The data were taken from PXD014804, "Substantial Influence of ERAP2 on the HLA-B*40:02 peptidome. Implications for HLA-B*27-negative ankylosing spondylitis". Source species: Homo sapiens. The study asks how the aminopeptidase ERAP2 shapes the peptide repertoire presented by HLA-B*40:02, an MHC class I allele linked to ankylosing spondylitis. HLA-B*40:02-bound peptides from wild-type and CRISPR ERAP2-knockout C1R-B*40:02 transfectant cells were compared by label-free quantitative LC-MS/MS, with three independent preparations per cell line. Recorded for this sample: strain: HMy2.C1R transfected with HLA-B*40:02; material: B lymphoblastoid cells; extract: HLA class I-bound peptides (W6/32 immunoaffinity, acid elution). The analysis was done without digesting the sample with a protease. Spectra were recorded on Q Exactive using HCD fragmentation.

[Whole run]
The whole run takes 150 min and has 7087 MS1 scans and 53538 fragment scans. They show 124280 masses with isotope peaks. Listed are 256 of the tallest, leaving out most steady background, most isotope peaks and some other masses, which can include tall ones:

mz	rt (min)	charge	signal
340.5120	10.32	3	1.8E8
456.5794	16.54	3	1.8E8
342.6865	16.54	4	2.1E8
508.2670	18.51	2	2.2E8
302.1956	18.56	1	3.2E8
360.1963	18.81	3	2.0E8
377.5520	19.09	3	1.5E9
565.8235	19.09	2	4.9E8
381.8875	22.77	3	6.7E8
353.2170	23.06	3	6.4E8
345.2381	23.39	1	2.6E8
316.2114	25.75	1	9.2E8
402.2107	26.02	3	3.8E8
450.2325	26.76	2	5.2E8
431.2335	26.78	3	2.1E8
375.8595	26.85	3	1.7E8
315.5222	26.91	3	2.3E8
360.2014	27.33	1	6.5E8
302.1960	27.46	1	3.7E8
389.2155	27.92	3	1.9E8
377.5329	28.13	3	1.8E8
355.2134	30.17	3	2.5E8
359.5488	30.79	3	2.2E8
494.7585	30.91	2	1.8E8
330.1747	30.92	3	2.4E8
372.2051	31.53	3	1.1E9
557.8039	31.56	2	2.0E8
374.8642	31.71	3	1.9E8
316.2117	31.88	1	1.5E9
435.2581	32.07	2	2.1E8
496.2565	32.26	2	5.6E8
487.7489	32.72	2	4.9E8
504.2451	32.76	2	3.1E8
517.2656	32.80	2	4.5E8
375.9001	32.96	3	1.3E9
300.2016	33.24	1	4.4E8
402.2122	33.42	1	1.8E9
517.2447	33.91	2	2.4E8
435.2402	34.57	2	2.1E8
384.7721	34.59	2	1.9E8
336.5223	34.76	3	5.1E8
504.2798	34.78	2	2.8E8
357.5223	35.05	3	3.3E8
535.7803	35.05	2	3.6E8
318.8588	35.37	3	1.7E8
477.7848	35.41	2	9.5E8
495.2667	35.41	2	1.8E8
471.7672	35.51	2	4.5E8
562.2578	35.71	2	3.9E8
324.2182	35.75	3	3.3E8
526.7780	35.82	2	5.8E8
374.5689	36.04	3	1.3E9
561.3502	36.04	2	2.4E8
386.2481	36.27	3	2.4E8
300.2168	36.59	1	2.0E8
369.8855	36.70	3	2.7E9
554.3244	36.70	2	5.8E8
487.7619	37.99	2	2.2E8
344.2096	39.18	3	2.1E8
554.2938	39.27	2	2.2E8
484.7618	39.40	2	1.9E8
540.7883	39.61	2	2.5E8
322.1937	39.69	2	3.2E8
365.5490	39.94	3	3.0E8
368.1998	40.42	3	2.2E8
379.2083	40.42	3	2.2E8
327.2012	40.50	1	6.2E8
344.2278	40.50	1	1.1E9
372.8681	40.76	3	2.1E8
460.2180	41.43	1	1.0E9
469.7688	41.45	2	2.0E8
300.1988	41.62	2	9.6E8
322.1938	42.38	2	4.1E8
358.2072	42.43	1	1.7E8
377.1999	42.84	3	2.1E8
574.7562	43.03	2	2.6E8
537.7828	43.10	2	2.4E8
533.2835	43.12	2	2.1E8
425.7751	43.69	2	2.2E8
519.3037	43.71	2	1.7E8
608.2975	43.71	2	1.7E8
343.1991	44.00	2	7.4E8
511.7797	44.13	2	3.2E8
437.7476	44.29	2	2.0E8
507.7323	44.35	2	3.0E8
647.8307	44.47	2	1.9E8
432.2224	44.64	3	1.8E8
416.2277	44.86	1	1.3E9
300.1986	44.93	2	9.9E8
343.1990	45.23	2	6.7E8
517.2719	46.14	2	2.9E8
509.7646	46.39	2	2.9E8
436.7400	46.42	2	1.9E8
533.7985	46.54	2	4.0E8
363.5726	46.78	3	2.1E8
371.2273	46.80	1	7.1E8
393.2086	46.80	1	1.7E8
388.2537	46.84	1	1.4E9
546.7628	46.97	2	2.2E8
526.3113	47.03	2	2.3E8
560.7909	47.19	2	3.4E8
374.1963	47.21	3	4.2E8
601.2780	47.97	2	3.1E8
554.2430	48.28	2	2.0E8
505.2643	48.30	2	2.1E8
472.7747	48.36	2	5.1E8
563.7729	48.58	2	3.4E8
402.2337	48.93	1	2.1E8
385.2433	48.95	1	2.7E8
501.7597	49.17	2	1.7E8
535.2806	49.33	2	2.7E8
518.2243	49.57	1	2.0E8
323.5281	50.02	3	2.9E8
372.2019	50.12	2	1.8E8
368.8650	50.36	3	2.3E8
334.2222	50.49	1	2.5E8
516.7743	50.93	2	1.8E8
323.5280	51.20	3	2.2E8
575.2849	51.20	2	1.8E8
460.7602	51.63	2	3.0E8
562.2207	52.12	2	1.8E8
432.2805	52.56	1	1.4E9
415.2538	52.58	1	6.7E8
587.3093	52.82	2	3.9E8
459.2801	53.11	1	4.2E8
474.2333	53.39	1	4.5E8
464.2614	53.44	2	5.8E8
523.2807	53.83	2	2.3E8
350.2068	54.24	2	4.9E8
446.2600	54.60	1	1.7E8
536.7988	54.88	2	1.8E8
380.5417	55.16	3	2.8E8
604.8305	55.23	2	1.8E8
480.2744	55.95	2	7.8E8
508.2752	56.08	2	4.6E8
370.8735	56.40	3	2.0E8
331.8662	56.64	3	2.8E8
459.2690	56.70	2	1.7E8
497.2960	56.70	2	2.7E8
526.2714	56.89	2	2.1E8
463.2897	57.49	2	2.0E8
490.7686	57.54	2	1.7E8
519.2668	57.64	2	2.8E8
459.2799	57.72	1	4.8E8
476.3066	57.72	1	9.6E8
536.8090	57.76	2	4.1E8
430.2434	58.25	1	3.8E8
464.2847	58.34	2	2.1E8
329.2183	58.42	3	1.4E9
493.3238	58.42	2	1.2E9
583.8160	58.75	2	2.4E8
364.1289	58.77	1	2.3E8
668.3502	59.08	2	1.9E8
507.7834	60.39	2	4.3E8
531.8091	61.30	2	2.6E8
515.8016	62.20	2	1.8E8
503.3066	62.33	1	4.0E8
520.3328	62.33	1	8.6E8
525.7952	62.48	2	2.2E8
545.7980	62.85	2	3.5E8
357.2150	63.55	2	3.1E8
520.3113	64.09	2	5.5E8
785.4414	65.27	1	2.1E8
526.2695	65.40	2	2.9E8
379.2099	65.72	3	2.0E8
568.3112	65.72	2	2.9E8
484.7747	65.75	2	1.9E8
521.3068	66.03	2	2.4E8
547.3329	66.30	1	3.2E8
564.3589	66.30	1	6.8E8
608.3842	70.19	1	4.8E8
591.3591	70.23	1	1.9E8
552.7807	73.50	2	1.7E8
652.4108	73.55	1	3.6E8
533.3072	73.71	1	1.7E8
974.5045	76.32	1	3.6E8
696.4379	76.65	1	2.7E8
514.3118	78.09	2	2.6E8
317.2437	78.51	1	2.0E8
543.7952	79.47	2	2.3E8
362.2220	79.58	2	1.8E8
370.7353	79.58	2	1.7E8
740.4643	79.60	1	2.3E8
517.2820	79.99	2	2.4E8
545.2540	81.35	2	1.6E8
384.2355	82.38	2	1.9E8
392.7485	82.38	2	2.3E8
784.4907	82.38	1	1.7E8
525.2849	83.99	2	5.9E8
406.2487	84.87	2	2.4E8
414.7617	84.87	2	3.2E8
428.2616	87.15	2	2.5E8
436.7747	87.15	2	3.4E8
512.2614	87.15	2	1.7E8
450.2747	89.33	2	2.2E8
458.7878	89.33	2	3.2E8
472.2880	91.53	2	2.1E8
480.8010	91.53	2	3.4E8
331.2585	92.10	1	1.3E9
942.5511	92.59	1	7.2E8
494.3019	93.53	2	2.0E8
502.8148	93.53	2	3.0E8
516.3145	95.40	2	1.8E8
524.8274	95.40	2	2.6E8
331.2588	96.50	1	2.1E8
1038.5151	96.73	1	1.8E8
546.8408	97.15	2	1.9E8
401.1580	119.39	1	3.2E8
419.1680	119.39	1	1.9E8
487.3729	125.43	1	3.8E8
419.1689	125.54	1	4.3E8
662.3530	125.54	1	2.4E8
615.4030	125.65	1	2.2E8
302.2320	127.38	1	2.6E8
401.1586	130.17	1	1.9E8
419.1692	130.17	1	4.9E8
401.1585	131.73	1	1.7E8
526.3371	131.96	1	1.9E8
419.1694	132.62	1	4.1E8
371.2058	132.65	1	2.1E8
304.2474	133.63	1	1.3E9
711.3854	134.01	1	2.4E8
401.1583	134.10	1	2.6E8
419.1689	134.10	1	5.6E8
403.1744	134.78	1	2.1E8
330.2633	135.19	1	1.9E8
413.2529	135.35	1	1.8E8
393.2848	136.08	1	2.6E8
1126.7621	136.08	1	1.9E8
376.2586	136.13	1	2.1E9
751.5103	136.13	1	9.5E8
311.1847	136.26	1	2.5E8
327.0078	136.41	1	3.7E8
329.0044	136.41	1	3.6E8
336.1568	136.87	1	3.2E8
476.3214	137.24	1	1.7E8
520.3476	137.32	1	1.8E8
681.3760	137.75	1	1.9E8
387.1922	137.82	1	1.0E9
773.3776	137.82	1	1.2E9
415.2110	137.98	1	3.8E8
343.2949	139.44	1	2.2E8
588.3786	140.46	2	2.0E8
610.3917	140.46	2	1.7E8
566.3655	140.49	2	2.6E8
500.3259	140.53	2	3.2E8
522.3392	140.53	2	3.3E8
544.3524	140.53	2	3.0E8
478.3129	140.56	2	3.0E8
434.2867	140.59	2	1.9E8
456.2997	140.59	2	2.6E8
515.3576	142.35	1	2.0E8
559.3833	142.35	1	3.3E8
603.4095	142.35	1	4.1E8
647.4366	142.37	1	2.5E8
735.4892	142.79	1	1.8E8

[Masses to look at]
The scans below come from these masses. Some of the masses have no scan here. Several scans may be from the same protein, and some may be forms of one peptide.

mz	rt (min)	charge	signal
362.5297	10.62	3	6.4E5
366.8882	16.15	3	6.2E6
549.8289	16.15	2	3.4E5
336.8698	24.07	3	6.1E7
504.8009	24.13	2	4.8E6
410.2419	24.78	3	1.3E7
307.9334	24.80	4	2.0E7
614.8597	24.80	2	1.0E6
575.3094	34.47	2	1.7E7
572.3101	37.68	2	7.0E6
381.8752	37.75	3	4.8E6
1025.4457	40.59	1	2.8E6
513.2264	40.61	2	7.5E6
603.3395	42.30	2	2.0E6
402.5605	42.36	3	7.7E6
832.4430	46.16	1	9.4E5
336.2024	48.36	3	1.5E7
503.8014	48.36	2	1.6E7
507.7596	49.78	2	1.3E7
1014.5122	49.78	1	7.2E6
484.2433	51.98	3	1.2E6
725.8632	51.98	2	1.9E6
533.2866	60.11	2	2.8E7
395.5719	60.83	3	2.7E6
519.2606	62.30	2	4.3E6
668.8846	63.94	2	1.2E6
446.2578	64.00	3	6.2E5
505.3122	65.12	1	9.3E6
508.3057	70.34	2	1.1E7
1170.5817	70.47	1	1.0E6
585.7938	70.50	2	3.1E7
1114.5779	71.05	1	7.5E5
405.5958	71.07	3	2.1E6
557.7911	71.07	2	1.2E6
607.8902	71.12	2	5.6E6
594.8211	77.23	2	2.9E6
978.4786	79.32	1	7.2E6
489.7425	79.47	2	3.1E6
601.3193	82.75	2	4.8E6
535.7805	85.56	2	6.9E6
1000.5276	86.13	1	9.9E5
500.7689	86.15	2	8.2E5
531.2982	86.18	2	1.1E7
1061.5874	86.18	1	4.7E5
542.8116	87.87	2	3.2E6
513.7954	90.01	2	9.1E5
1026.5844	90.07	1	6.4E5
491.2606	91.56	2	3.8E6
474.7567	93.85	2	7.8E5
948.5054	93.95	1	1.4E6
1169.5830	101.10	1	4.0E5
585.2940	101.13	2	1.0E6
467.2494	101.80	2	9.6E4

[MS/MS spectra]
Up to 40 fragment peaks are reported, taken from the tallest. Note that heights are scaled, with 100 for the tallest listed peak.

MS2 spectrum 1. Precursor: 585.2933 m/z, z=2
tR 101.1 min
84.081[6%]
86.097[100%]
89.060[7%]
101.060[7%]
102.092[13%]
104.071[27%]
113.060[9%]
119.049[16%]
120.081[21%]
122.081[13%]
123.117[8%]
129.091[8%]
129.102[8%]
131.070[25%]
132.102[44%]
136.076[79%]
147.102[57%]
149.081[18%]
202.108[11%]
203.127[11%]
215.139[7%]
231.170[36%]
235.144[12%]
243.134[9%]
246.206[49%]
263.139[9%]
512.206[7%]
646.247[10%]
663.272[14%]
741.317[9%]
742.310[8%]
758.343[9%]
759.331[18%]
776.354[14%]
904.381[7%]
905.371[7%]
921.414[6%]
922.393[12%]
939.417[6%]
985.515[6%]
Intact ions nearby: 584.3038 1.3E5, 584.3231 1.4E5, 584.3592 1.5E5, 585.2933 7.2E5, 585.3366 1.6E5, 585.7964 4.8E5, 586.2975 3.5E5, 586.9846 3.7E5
Fragment assignments: y1 +L (132.102), y2 +V (231.170), b6 (663.272), b7 +L (776.354), b8 +Y (939.417), b6-NH3 (646.247), b7-H2O (758.343), b7-NH3 (759.331), b8-H2O (921.414), b8-NH3 (922.393), int YV-CO (235.144), int YV (263.139), immonium L/I (86.097), immonium F (120.081), immonium Y (136.076)
Leading candidate: TENGNFLYVL
Assignment confidence: probable, 90%

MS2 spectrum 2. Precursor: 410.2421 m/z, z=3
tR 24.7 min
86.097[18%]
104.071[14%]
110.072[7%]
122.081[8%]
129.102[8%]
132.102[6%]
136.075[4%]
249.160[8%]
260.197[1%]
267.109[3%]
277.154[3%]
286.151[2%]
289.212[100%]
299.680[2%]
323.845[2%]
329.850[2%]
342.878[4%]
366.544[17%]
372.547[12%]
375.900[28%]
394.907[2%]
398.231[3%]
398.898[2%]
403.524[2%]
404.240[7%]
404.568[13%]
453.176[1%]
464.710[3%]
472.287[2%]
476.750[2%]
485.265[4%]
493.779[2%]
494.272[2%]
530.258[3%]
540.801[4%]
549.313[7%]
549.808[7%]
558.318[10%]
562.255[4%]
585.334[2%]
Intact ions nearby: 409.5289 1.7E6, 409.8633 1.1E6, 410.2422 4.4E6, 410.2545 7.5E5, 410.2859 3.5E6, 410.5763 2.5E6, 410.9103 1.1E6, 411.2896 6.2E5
Fragment assignments: y1 +L (132.102), y2 +K (260.197), y7++ (472.287), b2 +RE (286.151), b4++ +RR (299.680), b7++ +ELE (485.265), b8++ +K (549.313), b7-NH3++ (476.750), b8-NH3++ (540.801), parent-H2O+++ (404.240), parent-NH3+++ (404.568), immonium L/I (86.097)
Leading candidate: RERRELEKL
Assignment confidence: probable, 95%

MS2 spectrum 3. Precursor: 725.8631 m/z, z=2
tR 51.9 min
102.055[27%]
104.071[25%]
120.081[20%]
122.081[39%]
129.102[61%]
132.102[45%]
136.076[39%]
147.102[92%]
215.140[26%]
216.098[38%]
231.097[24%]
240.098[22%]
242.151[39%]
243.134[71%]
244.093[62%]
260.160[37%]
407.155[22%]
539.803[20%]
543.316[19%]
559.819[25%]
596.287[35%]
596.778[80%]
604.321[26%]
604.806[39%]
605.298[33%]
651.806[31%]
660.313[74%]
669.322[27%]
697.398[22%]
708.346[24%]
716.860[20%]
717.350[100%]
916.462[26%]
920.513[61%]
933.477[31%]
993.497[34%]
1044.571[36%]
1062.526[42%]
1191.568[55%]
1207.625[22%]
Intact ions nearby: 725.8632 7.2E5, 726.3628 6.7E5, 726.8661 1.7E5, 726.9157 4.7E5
Fragment assignments: y1 +L (132.102), y2 +Q (260.160), y7 (916.462), y8 +K (1044.571), y9 +Y (1207.625), y9++ (604.321), b2 +NE (244.093), b3 +Y (407.155), b7 (933.477), b8 +E (1062.526), b9 +E (1191.568), b9++ (596.287), b10++ +Q (660.313), y2-H2O (242.151), y2-NH3 (243.134), b10-NH3++ (651.806), a2 (216.098), parent-H2O++ (716.860), parent-NH3++ (717.350), immonium E (102.055), immonium Y (136.076)
Leading candidate: NEYKREIEEQL
Assignment confidence: secure, 99%

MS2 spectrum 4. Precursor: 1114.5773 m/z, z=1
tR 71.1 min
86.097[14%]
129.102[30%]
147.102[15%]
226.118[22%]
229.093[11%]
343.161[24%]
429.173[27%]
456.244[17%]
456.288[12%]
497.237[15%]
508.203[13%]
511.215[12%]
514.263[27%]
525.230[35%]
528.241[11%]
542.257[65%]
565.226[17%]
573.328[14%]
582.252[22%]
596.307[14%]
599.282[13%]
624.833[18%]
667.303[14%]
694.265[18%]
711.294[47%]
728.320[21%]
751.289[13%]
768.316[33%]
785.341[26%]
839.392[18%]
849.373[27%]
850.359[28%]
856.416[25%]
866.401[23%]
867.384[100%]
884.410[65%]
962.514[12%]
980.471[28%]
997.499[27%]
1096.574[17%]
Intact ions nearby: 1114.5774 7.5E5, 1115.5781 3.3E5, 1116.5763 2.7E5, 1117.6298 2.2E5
Fragment assignments: y6 (573.328), b4 (429.173), b5 +L (542.257), b6 +G (599.282), b7 +E (728.320), b8 +G (785.341), b9 +V (884.410), b10 +I (997.499), b5-NH3 (525.230), b6-NH3 (582.252), b7-NH3 (711.294), b8-NH3 (768.316), b9-H2O (866.401), b9-NH3 (867.384), b10-NH3 (980.471), a5 (514.263), a9 (856.416), parent-H2O (1096.574), int NN (229.093), int GEGV (343.161), immonium L/I (86.097)
Leading candidate: AENNLGEGVIV
Assignment confidence: secure, 99%

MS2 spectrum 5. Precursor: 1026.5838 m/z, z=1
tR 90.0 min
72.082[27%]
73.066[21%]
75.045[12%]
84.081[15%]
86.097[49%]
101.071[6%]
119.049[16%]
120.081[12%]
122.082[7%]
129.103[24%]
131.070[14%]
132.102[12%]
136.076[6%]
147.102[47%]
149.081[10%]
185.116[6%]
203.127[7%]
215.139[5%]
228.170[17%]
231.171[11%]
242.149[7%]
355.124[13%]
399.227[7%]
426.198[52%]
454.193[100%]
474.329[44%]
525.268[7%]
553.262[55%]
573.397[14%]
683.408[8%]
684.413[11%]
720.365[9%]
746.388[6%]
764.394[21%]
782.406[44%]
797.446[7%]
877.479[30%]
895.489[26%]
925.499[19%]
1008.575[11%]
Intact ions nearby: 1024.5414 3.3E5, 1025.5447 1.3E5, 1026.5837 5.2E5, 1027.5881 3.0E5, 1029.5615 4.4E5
Fragment assignments: y1 +L (132.102), y4 +KTL (474.329), y5 +V (573.397), b3 +(pyro)-QEN (355.124), b4 +V (454.193), b5 +V (553.262), b7 +KT (782.406), b8 +L (895.489), b7-H2O (764.394), b8-H2O (877.479), a4 (426.198), a5 (525.268), parent-H2O (1008.575), int TL (215.139), int VK (228.170), immonium V (72.082), immonium K-NH3 (84.081), immonium L/I (86.097), immonium Q (101.071)
Leading candidate: (pyro)-QENVVKTLL
Assignment confidence: secure, 99%

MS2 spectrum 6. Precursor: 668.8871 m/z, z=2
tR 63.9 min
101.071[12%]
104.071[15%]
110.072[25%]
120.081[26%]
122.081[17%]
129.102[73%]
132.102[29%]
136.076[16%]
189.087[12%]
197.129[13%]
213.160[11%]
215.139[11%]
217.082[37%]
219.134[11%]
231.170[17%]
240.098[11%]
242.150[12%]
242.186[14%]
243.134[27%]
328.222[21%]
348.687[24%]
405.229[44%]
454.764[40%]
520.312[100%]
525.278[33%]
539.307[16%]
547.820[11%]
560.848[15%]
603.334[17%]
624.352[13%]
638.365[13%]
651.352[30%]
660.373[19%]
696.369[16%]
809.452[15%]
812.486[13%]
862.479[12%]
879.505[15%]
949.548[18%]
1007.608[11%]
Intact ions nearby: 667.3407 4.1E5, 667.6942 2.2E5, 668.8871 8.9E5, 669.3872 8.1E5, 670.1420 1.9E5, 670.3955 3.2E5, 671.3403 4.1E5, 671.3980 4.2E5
Fragment assignments: y1 +L (132.102), y4 +HQQ (525.278), y5 +I (638.365), y7 +QL (879.505), y8 +K (1007.608), y9++ +L (560.848), b2 +SE (217.082), b7 (812.486), b8 +H (949.548), b9++ +Q (539.307), b10++ +Q (603.334), y2-H2O (242.150), y2-NH3 (243.134), y7-NH3 (862.479), a2 (189.087), parent-NH3++ (660.373), immonium Q (101.071), immonium H (110.072)
Leading candidate: SELKQLIHQQL
Assignment confidence: probable, 90%

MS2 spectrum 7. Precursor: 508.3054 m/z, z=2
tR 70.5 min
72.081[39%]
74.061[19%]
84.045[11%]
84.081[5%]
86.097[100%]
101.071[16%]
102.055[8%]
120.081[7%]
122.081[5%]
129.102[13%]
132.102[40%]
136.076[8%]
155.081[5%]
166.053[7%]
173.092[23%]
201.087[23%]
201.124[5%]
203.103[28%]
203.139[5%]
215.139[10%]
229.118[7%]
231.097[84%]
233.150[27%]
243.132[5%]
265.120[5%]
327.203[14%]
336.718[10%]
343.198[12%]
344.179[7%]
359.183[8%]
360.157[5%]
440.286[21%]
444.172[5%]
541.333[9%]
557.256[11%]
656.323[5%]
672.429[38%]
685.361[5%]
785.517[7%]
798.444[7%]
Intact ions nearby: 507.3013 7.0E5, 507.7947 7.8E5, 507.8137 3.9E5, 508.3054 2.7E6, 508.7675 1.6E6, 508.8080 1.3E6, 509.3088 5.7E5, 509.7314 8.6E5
Fragment assignments: y1 +I (132.102), y2 +T (233.150), y6 (672.429), y6++ (336.718), y7 +I (785.517), b2 +TE (231.097), b3 +I (344.179), y2-H2O (215.139), a1 (74.061), a2 (203.103), int EI (243.132), int PTK (327.203), int IPTK (440.286), int PTKIT (541.333), immonium E-H2O (84.045), immonium K-NH3 (84.081), immonium L/I (86.097), immonium E (102.055)
Leading candidate: TEIPTKITI
Assignment confidence: secure, 99%

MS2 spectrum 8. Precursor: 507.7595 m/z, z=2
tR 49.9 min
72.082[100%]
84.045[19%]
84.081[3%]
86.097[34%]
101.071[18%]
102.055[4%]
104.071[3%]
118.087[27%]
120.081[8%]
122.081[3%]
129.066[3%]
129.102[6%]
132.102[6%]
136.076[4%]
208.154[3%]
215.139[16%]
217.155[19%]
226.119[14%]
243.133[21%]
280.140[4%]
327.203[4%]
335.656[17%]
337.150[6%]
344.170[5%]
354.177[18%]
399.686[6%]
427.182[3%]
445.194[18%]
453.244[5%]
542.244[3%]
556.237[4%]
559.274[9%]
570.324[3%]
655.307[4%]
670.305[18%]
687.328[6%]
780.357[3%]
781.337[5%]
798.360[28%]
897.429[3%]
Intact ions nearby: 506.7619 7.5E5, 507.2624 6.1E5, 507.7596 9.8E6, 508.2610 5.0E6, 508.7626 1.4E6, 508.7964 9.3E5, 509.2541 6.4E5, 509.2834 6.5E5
Fragment assignments: y1 +V (118.087), y2 +V (217.155), y5 +PQQ (570.324), b2 +LE (243.133), b4 +SD (445.194), b5 +P (542.244), b6 +Q (670.305), b7 +Q (798.360), b8 +V (897.429), y3-H2O (327.203), b4-H2O (427.182), b7-H2O (780.357), b7-NH3 (781.337), a2 (215.139), int PQ (226.119), int PQQ (354.177), int PQQV (453.244), immonium V (72.082), immonium E-H2O (84.045), immonium L/I (86.097), immonium Q (101.071), immonium E (102.055)
Leading candidate: LESDPQQVV
Assignment confidence: secure, 99%

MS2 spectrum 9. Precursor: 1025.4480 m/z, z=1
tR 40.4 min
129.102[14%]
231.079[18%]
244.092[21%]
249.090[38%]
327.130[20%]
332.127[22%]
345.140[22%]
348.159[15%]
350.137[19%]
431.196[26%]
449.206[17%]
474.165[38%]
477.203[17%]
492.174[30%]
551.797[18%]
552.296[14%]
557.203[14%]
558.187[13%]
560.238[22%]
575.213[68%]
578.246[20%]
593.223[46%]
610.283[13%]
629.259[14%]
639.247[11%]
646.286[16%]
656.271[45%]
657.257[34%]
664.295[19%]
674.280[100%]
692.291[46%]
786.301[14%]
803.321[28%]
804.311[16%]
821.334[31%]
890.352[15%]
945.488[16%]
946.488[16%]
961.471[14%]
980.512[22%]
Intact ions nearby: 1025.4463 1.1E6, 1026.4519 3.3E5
Fragment assignments: b2 +NE (244.092), b3 +T (345.140), b4 +M(ox) (492.174), b5 +T (593.223), b6 +V (692.291), b7 +E (821.334), b4-H2O (474.165), b5-H2O (575.213), b6-H2O (674.280), b7-H2O (803.321), b7-NH3 (804.311), b8-H2O (890.352), a6 (664.295), int TM(ox)-H2O (231.079), int TM(ox) (249.090), int TM(ox)T-H2O (332.127), int M(ox)TV (348.159), int TM(ox)T (350.137), int TM(ox)TV (449.206), int M(ox)TVE (477.203)
Leading candidate: NETM(ox)TVESV
Assignment confidence: secure, 99%

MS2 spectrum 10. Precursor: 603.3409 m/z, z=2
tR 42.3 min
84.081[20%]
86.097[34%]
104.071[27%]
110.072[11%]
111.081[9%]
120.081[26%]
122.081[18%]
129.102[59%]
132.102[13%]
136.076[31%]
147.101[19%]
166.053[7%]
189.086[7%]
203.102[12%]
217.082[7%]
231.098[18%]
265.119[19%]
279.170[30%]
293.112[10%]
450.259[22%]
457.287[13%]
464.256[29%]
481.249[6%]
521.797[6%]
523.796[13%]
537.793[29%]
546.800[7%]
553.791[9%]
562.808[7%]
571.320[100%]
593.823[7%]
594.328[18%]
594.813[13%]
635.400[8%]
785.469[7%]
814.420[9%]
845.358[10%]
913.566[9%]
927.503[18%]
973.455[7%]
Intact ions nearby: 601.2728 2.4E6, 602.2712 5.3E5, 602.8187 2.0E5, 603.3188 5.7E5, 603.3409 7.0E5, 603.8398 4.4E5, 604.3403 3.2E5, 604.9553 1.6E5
Fragment assignments: y1 +L (132.102), y2 +F (279.170), y6 (785.469), y7 +K (913.566), y7++ (457.287), b2 +YE (293.112), b6 (814.420), b7 +I (927.503), b7++ (464.256), b8++ +F (537.793), a2 (265.119), parent-H2O++ (594.328), immonium K-NH3 (84.081), immonium L/I (86.097), immonium H (110.072), immonium F (120.081), immonium Y (136.076)
Leading candidate: YEKKQHIFL
Assignment confidence: probable, 90%

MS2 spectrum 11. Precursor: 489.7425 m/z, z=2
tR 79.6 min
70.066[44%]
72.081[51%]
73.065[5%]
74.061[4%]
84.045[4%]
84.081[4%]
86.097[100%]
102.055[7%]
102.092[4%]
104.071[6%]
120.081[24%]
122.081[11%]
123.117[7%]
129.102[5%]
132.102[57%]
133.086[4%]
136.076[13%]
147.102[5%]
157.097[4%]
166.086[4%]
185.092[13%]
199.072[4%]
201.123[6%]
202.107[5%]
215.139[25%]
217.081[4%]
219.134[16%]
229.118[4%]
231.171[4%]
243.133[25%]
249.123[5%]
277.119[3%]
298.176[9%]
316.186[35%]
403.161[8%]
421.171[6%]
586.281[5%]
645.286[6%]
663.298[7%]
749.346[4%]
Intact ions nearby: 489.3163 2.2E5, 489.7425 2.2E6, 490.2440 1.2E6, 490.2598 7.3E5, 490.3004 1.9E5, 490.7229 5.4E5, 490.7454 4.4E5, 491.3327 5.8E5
Fragment assignments: y1 +L (132.102), y2 +S (219.134), y3 +P (316.186), b2 +LE (243.133), b6 (663.298), y2-H2O (201.123), y3-H2O (298.176), b6-H2O (645.286), a2 (215.139), int PS-CO (157.097), int PS (185.092), int SE-H2O (199.072), int SE (217.081), int EF-CO (249.123), int EF (277.119), int EFGS (421.171), immonium P (70.066), immonium E-H2O (84.045), immonium L/I (86.097), immonium E (102.055), immonium F (120.081)
Leading candidate: LEFGSEPSL
Assignment confidence: secure, 99%

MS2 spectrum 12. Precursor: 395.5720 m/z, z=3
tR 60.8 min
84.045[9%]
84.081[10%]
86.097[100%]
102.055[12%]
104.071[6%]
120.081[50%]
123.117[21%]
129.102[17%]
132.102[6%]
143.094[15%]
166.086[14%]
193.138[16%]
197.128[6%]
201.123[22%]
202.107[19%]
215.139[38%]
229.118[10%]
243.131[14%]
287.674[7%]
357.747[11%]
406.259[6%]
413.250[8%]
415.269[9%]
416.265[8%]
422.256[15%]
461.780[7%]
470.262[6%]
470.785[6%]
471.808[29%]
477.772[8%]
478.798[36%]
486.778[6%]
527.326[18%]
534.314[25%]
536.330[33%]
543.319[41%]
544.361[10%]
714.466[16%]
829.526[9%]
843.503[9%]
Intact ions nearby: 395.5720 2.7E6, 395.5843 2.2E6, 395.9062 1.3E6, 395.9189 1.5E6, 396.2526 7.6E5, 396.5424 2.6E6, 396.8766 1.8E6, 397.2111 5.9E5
Fragment assignments: y1 +L (132.102), y3 +QR (416.265), y4 +K (544.361), y6 +GL (714.466), y7 +E (843.503), y7++ (422.256), y8++ +L (478.798), y9++ +E (543.319), b2 +VE (229.118), y4-NH3 (527.326), y7-H2O++ (413.250), y9-H2O++ (534.314), a2 (201.123), immonium E-H2O (84.045), immonium K-NH3 (84.081), immonium L/I (86.097), immonium E (102.055)
Leading candidate: VELEGLKQRL
Assignment confidence: secure, 99%

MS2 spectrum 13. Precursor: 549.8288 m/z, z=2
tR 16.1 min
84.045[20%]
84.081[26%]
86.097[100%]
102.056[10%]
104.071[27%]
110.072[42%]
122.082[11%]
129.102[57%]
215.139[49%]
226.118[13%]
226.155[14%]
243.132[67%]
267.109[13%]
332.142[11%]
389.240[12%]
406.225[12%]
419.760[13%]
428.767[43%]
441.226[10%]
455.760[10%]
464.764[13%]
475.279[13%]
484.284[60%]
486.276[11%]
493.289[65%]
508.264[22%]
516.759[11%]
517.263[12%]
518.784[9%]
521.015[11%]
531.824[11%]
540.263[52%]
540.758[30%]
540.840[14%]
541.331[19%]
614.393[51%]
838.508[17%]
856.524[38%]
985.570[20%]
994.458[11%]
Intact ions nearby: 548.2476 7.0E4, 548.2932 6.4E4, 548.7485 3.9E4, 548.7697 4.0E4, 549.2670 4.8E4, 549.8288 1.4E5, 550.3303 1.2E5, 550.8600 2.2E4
Fragment assignments: y3 +KEL (389.240), y5 +PK (614.393), y7 +NK (856.524), y7++ (428.767), y8 +E (985.570), y8++ (493.289), b2 +IE (243.132), b7 (838.508), b7++ (419.760), b8++ +E (484.284), b8-H2O++ (475.279), a2 (215.139), int KP (226.155), immonium E-H2O (84.045), immonium K-NH3 (84.081), immonium L/I (86.097), immonium E (102.056)
Leading candidate: IENKPKKEL
Assignment confidence: secure, 99%

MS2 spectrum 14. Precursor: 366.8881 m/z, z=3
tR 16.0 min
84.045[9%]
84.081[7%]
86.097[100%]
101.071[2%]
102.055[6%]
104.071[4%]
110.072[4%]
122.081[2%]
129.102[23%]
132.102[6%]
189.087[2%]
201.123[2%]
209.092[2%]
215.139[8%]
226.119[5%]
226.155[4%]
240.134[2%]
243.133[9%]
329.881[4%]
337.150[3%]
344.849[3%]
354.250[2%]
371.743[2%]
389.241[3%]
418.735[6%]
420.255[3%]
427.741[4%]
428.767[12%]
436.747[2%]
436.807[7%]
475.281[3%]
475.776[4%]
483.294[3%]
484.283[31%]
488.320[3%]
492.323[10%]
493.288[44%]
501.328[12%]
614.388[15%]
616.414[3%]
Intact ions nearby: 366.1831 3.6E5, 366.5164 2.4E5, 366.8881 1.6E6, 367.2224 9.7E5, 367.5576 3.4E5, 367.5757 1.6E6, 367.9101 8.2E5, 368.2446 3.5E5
The same neutral mass as scan 13, in a different charge state and at about the same time. Shared peaks include scan 13's b2, b8++, y3, y5, y7++ and y8++.
Fragment assignments: y1 +L (132.102), y3 +KE (389.241), y5 +PK (614.388), y6++ +K (371.743), y7++ +N (428.767), y8++ +E (493.288), b2 +IE (243.133), b8++ (484.283), y7-NH3++ (420.255), b8-H2O++ (475.281), a2 (215.139), int KP (226.155), int KPK (354.250), int PKKE (483.294), immonium E-H2O (84.045), immonium K-NH3 (84.081), immonium L/I (86.097), immonium E (102.055)
Leading candidate: IENKPKKEL
Assignment confidence: secure, 99%

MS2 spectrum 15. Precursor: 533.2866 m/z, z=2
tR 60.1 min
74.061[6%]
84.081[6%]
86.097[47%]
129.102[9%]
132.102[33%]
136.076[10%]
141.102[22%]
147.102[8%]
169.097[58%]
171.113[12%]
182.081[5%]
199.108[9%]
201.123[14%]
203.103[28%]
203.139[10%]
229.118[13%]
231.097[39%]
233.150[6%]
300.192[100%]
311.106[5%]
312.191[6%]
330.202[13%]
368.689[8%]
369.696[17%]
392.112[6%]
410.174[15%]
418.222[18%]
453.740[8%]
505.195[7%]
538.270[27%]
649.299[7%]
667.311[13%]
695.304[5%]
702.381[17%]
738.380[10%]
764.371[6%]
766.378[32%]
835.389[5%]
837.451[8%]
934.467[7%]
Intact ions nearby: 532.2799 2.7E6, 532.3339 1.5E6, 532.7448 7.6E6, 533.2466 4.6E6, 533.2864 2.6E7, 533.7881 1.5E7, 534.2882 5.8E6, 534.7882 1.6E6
Fragment assignments: y1 +L (132.102), y2 +A (203.139), y3 +P (300.192), y7 (837.451), b2 +VE (229.118), b5 +KM(ox)Y (667.311), b6 +V (766.378), b8 +PA (934.467), b5-H2O (649.299), b6-CH4SO (702.381), a2 (201.123), a6 (738.380), int PA-CO (141.102), int PA (169.097), int M(ox)Y (311.106), int M(ox)YV (410.174), int KM(ox)YV (538.270), immonium K-NH3 (84.081), immonium L/I (86.097), immonium Y (136.076)
Leading candidate: VEKM(ox)YVPAL
Assignment confidence: secure, 99%

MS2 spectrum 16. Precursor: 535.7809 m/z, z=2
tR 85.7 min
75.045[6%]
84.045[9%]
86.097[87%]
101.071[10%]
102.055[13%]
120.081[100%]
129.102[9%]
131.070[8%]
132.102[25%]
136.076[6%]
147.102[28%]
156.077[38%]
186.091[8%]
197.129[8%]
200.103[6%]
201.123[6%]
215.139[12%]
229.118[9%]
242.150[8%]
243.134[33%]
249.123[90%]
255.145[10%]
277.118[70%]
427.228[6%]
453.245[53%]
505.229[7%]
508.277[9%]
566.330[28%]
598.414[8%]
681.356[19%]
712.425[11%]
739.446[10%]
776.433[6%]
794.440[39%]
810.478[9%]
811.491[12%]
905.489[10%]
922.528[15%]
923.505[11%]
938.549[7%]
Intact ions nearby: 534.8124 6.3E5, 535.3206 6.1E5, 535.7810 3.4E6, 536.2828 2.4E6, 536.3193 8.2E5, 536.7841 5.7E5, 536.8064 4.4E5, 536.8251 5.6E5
Fragment assignments: y1 +H (156.077), y2 +V (255.145), y4 +PT (453.245), y5 +L (566.330), y6 +D (681.356), y7 +L (794.440), b2 +FE (277.118), b4 +LD (505.229), y7-H2O (776.433), a2 (249.123), int TV (201.123), int EL-CO (215.139), int LD (229.118), int EL (243.134), immonium E-H2O (84.045), immonium L/I (86.097), immonium E (102.055), immonium F (120.081)
Leading candidate: FELDLPTVH
Assignment confidence: secure, 99%

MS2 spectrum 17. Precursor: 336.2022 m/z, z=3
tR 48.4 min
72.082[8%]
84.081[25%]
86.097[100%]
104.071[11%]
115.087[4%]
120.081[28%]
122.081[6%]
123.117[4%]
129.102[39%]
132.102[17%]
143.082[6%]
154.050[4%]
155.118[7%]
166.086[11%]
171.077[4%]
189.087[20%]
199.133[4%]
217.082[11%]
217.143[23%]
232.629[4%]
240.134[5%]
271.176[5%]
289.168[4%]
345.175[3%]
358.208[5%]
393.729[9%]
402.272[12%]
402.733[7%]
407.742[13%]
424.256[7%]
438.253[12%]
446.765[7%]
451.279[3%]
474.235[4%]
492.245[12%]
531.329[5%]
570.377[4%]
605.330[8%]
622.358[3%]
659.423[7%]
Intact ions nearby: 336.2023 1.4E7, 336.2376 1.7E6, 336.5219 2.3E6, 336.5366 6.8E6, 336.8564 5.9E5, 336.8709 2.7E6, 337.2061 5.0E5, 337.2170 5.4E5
Fragment assignments: y1 +I (132.102), y4 +KAA (402.272), b2 +SE (217.082), b3 +K (345.175), b4 +F (492.245), b5 +I (605.330), b7++ +KA (402.733), b8++ +A (438.253), y8-H2O++ (451.279), b4-H2O (474.235), b6-H2O++ (358.208), b7-H2O++ (393.729), a2 (189.087), int AA-CO (115.087), int AA (143.082), int KAA (271.176), immonium K-NH3 (84.081), immonium L/I (86.097), immonium F (120.081)
Leading candidate: SEKFIKAAI
Assignment confidence: secure, 99%

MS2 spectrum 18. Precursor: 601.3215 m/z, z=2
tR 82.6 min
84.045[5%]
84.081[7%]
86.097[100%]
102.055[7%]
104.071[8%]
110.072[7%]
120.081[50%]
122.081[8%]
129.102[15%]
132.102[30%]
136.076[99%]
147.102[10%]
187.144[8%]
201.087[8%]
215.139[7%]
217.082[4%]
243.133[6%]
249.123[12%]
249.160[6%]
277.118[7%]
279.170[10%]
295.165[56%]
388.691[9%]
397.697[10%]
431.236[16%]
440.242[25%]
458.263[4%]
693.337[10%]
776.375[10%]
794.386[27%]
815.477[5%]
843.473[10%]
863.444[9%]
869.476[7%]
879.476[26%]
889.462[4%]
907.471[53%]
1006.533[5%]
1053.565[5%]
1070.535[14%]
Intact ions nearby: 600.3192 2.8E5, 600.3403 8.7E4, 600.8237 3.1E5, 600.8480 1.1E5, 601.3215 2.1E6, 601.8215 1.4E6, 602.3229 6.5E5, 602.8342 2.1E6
Fragment assignments: y1 +L (132.102), y2 +Y (295.165), b2 +FE (277.118), b5 +RLM(ox) (693.337), b6 +T (794.386), b6++ (397.697), b7 +I (907.471), b8 +Y (1070.535), b6-H2O (776.375), b6-H2O++ (388.691), b7-CH4SO (843.473), b7-H2O (889.462), b8-CH4SO (1006.533), a2 (249.123), a7 (879.476), int TI-CO (187.144), int TI (215.139), immonium E-H2O (84.045), immonium L/I (86.097), immonium E (102.055), immonium F (120.081), immonium Y (136.076)
Leading candidate: FERLM(ox)TIYL
Assignment confidence: probable, 90%

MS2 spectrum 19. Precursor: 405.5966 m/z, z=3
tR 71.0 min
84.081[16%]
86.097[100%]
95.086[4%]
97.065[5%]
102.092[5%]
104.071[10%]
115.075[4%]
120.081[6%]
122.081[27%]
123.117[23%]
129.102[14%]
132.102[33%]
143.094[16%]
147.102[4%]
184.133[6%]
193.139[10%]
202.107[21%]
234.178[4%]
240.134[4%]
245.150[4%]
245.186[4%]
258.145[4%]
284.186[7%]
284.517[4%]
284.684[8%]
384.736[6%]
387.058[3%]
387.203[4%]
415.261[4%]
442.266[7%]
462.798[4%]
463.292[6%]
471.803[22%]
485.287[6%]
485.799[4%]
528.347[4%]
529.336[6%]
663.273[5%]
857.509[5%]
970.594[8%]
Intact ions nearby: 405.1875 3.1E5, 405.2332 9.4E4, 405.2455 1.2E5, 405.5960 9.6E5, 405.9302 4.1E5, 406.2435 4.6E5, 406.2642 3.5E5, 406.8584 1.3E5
Fragment assignments: y1 +L (132.102), y2 +I (245.186), b2 +KE (258.145), b4 +AI (442.266), b8 (857.509), b9 +I (970.594), b9++ (485.799), b2-H2O (240.134), immonium K-NH3 (84.081), immonium L/I (86.097)
Leading candidate: KEAIKSSLIIL
Assignment confidence: secure, 99%

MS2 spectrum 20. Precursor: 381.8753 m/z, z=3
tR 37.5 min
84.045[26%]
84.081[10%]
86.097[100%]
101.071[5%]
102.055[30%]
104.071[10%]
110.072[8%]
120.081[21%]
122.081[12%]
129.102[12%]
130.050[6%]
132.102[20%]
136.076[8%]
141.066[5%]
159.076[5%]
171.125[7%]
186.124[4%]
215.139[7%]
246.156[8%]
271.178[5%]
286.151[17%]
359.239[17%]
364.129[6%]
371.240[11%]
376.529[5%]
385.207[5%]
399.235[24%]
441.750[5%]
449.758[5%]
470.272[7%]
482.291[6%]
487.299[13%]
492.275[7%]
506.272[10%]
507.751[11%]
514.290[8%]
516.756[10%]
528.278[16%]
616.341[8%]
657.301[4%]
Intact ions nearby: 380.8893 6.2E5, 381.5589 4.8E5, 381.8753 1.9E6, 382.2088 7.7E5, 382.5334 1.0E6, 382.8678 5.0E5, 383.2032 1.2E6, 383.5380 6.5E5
Fragment assignments: y2 +RA (246.156), y3 +L (359.239), y4 +Q (487.299), y5 +E (616.341), b2 +RE (286.151), b3 +I (399.235), b4 +E (528.278), y4-NH3 (470.272), a3 (371.240), immonium E-H2O (84.045), immonium L/I (86.097), immonium Q (101.071), immonium E (102.055)
Leading candidate: REIEEQLRA
Assignment confidence: secure, 99%

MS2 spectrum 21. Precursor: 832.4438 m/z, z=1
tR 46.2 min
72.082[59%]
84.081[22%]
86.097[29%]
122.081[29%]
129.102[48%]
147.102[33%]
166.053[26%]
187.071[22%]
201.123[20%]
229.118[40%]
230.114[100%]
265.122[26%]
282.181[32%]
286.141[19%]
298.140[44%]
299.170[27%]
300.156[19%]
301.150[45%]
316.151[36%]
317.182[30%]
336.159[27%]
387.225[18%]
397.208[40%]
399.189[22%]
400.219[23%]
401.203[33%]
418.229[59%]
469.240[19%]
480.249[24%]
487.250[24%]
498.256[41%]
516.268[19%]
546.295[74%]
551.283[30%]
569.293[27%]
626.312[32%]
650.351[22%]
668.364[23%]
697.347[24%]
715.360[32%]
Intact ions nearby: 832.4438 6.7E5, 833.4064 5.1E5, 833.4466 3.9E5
Fragment assignments: y3 +QAV (317.182), y4 +T (418.229), b2 +VE (229.118), b3 +S (316.151), b5 +VT (516.268), b7 +QA (715.360), y3-H2O (299.170), y4-H2O (400.219), y4-NH3 (401.203), b4-H2O (397.208), b5-H2O (498.256), b6-H2O (626.312), b7-H2O (697.347), a2 (201.123), int TQA (301.150), immonium V (72.082)
Leading candidate: VESVTQAV
Assignment confidence: secure, 99%

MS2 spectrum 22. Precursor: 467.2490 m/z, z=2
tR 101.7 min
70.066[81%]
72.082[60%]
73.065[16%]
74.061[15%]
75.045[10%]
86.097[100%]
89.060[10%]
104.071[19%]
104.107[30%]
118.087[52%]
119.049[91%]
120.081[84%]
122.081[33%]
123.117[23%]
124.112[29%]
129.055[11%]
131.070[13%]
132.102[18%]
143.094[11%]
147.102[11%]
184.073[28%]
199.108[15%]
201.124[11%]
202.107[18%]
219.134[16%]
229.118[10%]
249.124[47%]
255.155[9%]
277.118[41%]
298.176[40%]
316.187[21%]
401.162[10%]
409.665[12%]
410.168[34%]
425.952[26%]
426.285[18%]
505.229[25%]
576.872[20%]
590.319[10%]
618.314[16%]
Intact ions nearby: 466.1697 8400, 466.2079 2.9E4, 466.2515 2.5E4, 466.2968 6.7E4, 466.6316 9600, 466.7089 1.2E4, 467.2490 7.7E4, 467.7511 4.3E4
Against scan 16, the neutral mass is about 137.06 Da lighter. The peaks in common include scan 16's b2 and b4. Shifted by that mass: scan 16's y2 to 118.087 (y1 here), y4 to 316.187 (y3 here).
Fragment assignments: y1 +V (118.087), y2 +T (219.134), y3 +P (316.187), b2 +FE (277.118), b4 +LD (505.229), b5 +L (618.314), y2-H2O (201.124), y3-H2O (298.176), a2 (249.124), a5 (590.319), int PT (199.108), int LD (229.118), immonium P (70.066), immonium V (72.082), immonium T (74.061), immonium L/I (86.097), immonium F (120.081)
Leading candidate: FELDLPTV
Assignment confidence: probable, 90%

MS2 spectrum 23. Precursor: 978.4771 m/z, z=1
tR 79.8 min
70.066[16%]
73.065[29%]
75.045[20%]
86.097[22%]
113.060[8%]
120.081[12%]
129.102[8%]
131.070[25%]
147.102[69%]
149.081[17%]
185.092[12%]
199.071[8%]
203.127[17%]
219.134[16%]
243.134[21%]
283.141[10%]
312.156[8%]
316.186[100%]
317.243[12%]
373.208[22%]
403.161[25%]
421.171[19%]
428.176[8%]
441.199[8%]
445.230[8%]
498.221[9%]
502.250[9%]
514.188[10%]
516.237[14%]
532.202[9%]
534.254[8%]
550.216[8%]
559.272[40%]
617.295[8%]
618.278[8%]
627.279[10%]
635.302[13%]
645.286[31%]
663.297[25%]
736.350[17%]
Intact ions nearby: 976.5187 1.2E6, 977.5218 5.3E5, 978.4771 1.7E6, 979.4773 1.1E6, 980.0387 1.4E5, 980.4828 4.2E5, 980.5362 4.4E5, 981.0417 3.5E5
Same neutral mass as scan 11, in a different charge state and at about the same time. The peaks in common include scan 11's b2, b6, y2 and y3.
Fragment assignments: y2 +SL (219.134), y3 +P (316.186), y4 +E (445.230), y7 +FGS (736.350), b2 +LE (243.134), b5 +FGS (534.254), b6 +E (663.297), b6-H2O (645.286), a6 (635.302), int EFGS (421.171), immonium P (70.066), immonium L/I (86.097), immonium F (120.081)
Leading candidate: LEFGSEPSL
Assignment confidence: secure, 99%

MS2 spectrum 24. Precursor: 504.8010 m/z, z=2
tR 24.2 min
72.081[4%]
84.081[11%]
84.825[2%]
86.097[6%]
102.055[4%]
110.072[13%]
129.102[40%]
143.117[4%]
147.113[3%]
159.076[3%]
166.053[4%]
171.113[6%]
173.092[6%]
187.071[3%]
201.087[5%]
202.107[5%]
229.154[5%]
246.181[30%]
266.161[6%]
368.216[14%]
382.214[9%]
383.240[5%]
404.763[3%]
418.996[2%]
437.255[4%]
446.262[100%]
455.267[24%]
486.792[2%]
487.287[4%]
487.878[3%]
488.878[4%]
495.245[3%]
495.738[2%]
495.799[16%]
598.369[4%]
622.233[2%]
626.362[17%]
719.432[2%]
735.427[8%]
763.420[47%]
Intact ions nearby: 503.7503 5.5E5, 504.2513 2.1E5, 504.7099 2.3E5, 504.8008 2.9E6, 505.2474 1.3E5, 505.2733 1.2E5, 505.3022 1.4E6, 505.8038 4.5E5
Fragment assignments: y2 +KV (246.181), y3 +H (383.240), y7++ (404.763), b2 +AE (201.087), b6 (626.362), b7 +H (763.420), b7++ (382.214), b8++ +K (446.262), y2-NH3 (229.154), b8-H2O++ (437.255), a2 (173.092), a6 (598.369), a7 (735.427), parent-H2O++ (495.799), int GL-CO (143.117), int GL (171.113), int HK (266.161), immonium V (72.081), immonium K-NH3 (84.081), immonium L/I (86.097), immonium E (102.055), immonium H (110.072)
Leading candidate: AERVGLHKV
Assignment confidence: secure, 99%

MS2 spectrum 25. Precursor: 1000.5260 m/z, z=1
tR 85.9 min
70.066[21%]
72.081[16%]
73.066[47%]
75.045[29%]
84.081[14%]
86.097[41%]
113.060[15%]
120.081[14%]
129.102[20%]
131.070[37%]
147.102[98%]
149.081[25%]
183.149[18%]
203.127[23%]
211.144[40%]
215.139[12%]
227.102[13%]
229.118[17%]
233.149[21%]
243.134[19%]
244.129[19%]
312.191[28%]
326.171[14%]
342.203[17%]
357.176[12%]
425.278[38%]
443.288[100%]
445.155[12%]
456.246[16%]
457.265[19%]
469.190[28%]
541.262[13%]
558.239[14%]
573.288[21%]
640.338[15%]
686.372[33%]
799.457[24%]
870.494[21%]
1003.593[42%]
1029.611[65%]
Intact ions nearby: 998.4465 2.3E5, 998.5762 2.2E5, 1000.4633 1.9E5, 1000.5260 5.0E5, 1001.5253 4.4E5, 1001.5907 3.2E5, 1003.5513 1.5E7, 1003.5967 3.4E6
Fragment assignments: y2 +TL (233.149), y4 +PL (443.288), b5 (558.239), y2-H2O (215.139), y4-H2O (425.278), b4-H2O (469.190), int PLT (312.191), immonium P (70.066), immonium L/I (86.097)
Leading candidate: EELDAPLTL
Assignment confidence: probable, 90%

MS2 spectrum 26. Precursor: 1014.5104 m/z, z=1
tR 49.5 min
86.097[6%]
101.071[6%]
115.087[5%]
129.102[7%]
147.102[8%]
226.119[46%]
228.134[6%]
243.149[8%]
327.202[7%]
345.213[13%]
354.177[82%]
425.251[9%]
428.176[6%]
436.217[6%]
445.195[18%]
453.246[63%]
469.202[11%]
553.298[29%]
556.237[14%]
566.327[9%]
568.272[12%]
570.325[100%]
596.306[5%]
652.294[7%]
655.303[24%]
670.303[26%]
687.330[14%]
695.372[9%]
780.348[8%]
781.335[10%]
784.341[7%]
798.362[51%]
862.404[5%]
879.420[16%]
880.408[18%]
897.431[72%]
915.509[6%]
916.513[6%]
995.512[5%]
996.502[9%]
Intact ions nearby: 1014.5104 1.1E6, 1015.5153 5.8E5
The same neutral mass as scan 8, at another charge and at about the same time. The peaks in common include that scan's b4, b6, b7, b8 and y5.
Fragment assignments: y3 +QVV (345.213), y5 +PQ (570.325), b4 (445.195), b6 +PQ (670.303), b7 +Q (798.362), b8 +V (897.431), y3-H2O (327.202), y5-NH3 (553.298), b6-H2O (652.294), b7-H2O (780.348), b7-NH3 (781.335), b8-H2O (879.420), b8-NH3 (880.408), parent-H2O (996.502), int PQ (226.119), int QV (228.134), int PQQ (354.177), int SDPQ (428.176), int PQQV (453.246), int DPQQ (469.202), immonium L/I (86.097), immonium Q (101.071)
Leading candidate: LESDPQQVV
Assignment confidence: secure, 99%

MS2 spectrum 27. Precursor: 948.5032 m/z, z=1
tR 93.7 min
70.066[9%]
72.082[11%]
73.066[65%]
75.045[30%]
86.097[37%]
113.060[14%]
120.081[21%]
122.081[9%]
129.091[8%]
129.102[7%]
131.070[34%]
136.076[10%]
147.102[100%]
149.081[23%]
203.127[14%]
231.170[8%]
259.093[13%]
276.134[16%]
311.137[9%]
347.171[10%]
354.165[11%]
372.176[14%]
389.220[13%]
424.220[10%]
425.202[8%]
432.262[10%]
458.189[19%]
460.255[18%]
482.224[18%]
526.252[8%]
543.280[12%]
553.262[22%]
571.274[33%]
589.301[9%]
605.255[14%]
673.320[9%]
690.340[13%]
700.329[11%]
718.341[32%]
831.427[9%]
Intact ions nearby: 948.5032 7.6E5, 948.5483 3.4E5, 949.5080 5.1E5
Fragment assignments: y2 +LV (231.170), b2 +EE (259.093), b3 +I (372.176), b6 +AGA (571.274), b7 +F (718.341), b8 +L (831.427), b4-H2O (425.202), b5-H2O (482.224), b6-H2O (553.262), b7-H2O (700.329), a6 (543.280), int GAF (276.134), int AGAF (347.171), int GAFL (389.220), immonium V (72.082), immonium L/I (86.097), immonium F (120.081)
Leading candidate: EEIAGAFLV
Assignment confidence: secure, 99%

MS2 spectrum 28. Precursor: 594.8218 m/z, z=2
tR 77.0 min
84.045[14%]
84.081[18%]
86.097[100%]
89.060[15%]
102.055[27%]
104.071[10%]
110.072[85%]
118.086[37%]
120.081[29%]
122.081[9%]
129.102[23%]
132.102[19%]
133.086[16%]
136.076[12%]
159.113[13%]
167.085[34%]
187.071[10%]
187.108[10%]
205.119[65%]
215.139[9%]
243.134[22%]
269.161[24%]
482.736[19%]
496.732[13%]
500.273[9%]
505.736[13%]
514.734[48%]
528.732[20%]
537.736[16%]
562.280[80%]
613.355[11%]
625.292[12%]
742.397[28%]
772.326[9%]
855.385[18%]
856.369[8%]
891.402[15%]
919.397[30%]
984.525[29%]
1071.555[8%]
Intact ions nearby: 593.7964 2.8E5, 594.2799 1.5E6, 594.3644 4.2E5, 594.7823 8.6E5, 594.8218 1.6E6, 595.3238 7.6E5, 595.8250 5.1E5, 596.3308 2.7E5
Fragment assignments: y1 +V (118.086), y2 +S (205.119), b4 (500.273), b5 +L (613.355), b6 +E (742.397), b8 +LE (984.525), b9 +S (1071.555), y2-H2O (187.108), immonium E-H2O (84.045), immonium K-NH3 (84.081), immonium L/I (86.097), immonium E (102.055)
Leading candidate: KELELELESV
Assignment confidence: secure, 99%

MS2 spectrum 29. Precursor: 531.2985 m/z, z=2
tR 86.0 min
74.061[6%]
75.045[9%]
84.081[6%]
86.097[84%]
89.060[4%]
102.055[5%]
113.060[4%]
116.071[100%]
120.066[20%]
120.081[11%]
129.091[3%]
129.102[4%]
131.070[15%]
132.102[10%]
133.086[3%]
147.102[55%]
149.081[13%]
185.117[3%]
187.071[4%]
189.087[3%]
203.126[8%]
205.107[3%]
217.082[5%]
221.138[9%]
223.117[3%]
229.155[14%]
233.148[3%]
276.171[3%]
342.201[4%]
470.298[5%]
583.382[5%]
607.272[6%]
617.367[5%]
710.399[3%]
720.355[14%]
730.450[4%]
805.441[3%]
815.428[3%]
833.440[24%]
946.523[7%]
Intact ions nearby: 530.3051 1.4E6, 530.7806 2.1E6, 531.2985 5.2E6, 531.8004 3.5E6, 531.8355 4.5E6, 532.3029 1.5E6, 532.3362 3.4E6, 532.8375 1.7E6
Fragment assignments: y1 +P (116.071), y2 +L (229.155), b2 +SE (217.082), b5 +FKD (607.272), b6 +L (720.355), b7 +I (833.440), b8 +L (946.523), b7-H2O (815.428), a2 (189.087), a7 (805.441), int FK (276.171), int DLI (342.201), int KDLI (470.298), immonium K-NH3 (84.081), immonium L/I (86.097), immonium E (102.055), immonium F (120.081)
Leading candidate: SEFKDLILP
Assignment confidence: secure, 98%

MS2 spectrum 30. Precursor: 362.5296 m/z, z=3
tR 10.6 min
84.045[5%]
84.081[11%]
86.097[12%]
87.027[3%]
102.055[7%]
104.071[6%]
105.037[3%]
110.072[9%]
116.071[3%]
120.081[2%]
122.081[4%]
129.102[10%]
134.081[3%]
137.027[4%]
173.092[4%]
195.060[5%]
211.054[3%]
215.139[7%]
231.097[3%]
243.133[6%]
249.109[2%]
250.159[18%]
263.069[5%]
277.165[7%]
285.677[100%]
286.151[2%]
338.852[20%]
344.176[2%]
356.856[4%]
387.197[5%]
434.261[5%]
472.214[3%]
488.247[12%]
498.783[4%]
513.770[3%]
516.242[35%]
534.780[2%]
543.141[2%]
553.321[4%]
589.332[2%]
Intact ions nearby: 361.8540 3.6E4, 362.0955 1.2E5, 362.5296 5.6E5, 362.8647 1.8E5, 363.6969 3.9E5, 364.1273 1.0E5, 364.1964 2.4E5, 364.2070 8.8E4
Fragment assignments: y5++ (285.677), b2 +RE (286.151), b3 +T (387.197), b4 +E (516.242), y5-NH3 (553.321), y5-NH3++ (277.165), a4 (488.247), parent-NH3+++ (356.856), int ET (231.097), immonium E-H2O (84.045), immonium E (102.055)
Leading candidate: RETEPRRAA
Assignment confidence: favoured, 80%

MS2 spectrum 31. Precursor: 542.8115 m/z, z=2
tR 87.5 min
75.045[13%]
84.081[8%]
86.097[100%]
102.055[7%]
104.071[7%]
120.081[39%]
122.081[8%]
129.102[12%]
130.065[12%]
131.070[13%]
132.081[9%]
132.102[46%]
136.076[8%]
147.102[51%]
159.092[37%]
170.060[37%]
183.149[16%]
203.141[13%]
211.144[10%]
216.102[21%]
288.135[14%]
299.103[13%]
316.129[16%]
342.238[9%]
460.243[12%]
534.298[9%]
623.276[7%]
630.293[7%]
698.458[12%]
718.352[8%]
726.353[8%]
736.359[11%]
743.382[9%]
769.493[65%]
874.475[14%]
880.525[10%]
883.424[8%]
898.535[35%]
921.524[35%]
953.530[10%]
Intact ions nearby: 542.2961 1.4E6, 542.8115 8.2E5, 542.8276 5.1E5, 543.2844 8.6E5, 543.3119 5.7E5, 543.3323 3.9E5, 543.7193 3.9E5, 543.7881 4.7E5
Fragment assignments: y1 +L (132.102), y3 +PL (342.238), y6 +SRI (698.458), y7 +A (769.493), y8 +E (898.535), b2 +WE (316.129), b5 +ASR (630.293), b6 +I (743.382), b8 +PL (953.530), y8-H2O (880.525), b6-NH3 (726.353), a2 (288.135), parent-NH3++ (534.298), int IP-CO (183.149), int IP (211.144), immonium L/I (86.097), immonium E (102.055), immonium W (159.092)
Leading candidate: WEASRIPLL
Assignment confidence: secure, 99%

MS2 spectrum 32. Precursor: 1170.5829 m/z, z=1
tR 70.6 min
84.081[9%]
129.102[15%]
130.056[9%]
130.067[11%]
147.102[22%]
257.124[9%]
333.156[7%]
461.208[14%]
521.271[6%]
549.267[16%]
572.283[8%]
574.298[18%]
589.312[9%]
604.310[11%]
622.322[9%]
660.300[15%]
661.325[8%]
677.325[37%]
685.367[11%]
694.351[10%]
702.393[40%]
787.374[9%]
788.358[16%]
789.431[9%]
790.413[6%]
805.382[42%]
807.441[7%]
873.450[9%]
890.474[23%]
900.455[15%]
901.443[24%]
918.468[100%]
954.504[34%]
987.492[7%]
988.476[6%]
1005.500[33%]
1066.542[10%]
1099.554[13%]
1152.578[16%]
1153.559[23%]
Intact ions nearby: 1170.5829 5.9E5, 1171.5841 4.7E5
Fragment assignments: y5 (622.322), y8 +KGF (954.504), b5 (549.267), b6 +Q (677.325), b7 +Q (805.382), b8 +I (918.468), b9 +S (1005.500), y5-H2O (604.310), b6-NH3 (660.300), b7-H2O (787.374), b7-NH3 (788.358), b8-H2O (900.455), b8-NH3 (901.443), b9-H2O (987.492), b9-NH3 (988.476), a5 (521.271), a8 (890.474), parent-H2O (1152.578), parent-NH3 (1153.559), int QQ (257.124), int GFQ (333.156), immonium K-NH3 (84.081)
Leading candidate: SEKGFQQISF
Assignment confidence: secure, 99%

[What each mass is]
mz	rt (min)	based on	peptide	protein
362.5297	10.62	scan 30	RETEPRRAA (uncertain)	TOP2A, if the peptide is right
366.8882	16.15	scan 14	IENKPKKEL	TOP2A
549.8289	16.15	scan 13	IENKPKKEL	TOP2A
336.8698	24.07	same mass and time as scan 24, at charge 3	AERVGLHKV	TOP2A
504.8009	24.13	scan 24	AERVGLHKV	TOP2A
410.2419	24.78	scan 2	RERRELEKL	OFD1
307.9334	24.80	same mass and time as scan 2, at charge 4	RERRELEKL	OFD1
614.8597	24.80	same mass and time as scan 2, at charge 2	RERRELEKL	OFD1
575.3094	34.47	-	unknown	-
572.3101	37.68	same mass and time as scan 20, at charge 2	REIEEQLRA	OFD1
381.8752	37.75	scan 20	REIEEQLRA	OFD1
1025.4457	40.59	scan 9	NETM(ox)TVESV	PSMA5
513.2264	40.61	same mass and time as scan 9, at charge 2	NETM(ox)TVESV	PSMA5
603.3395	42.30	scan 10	YEKKQHIFL	ITPR2
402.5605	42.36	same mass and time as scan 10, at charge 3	YEKKQHIFL	ITPR2
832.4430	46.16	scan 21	VESVTQAV	PSMA5
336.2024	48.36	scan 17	SEKFIKAAI	TOP2A
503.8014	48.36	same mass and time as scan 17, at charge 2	SEKFIKAAI	TOP2A
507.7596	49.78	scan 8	LESDPQQVV	COPZ1
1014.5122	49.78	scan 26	LESDPQQVV	COPZ1
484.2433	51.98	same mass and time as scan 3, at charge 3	NEYKREIEEQL	OFD1
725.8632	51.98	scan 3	NEYKREIEEQL	OFD1
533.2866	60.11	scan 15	VEKM(ox)YVPAL	TOP2A
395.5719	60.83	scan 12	VELEGLKQRL	TOP2A
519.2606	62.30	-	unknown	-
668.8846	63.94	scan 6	SELKQLIHQQL	CEP76
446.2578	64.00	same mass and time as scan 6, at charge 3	SELKQLIHQQL	CEP76
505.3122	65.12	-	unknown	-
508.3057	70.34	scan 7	TEIPTKITI	ITPR2
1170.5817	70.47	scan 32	SEKGFQQISF	TOP2A (or a close relative)
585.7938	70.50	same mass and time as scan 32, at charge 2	SEKGFQQISF	TOP2A (or a close relative)
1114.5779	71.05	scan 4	AENNLGEGVIV	EIF3CL (or a close relative)
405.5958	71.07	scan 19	KEAIKSSLIIL	PSMA5
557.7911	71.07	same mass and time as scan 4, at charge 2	AENNLGEGVIV	EIF3CL (or a close relative)
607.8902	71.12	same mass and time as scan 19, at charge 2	KEAIKSSLIIL	PSMA5
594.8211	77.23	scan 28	KELELELESV	OFD1
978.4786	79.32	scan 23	LEFGSEPSL	UBAP2
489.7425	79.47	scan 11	LEFGSEPSL	UBAP2
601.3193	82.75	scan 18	FERLM(ox)TIYL	UBE4A
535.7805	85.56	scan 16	FELDLPTVH	EIF3CL (or a close relative)
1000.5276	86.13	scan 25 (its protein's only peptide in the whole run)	EELDAPLTL	FANCG (rests on one peptide)
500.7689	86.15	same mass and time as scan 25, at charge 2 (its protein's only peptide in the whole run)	EELDAPLTL	FANCG (rests on one peptide)
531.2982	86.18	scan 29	SEFKDLILP	GCN1
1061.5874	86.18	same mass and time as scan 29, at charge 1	SEFKDLILP	GCN1
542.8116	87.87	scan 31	WEASRIPLL	HPS1
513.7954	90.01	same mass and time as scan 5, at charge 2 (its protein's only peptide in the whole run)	(pyro)-QENVVKTLL	CCNE1 (rests on one peptide)
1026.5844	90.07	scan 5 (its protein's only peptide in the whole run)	(pyro)-QENVVKTLL	CCNE1 (rests on one peptide)
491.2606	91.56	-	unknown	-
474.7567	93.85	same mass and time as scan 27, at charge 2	EEIAGAFLV	FIRRM
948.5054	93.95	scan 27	EEIAGAFLV	FIRRM
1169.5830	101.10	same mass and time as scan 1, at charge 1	TENGNFLYVL	HPS1
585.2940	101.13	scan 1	TENGNFLYVL	HPS1
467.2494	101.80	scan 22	FELDLPTV	EIF3CL (or a close relative)

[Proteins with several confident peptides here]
- Scans 1 and 31: 2 peptides of BLOC-3 complex member HPS1 (HPS1, Q92902). These scans cover residues 74-83 and 692-700 of its 700 residues.
- Scans 2, 3, 20 and 28: 4 peptides of Centriole and centriolar satellite protein OFD1 (OFD1, O75665). These scans cover residues 201-213, 404-413 and 907-915 of its 1012 residues.
- Scans 4, 16 and 22: 3 peptides of Eukaryotic translation initiation factor 3 subunit C-like protein (EIF3CL, B5ME19). These scans cover residues 363-373 and 812-820 of its 914 residues. Each could also come from a close relative.
- Scans 7 and 10: 2 peptides of Inositol 1,4,5-trisphosphate-gated calcium channel ITPR2 (ITPR2, Q14571). These scans cover residues 256-264 and 805-813 of its 2701 residues.
- Scans 9, 19 and 21: 3 peptides of Proteasome subunit alpha type-5 (PSMA5, P28066). These scans cover residues 104-116 and 192-202 of its 241 residues.
- Scans 12, 13, 14, 15, 17, 24 and 32: 6 peptides of DNA topoisomerase 2-alpha (TOP2A, P11388). These scans cover residues 132-140, 304-313, 395-403, 980-988, 1065-1073 and 1253-1262 of its 1531 residues. 1 of the peptides could also come from a close relative. Scan 30 may belong here too.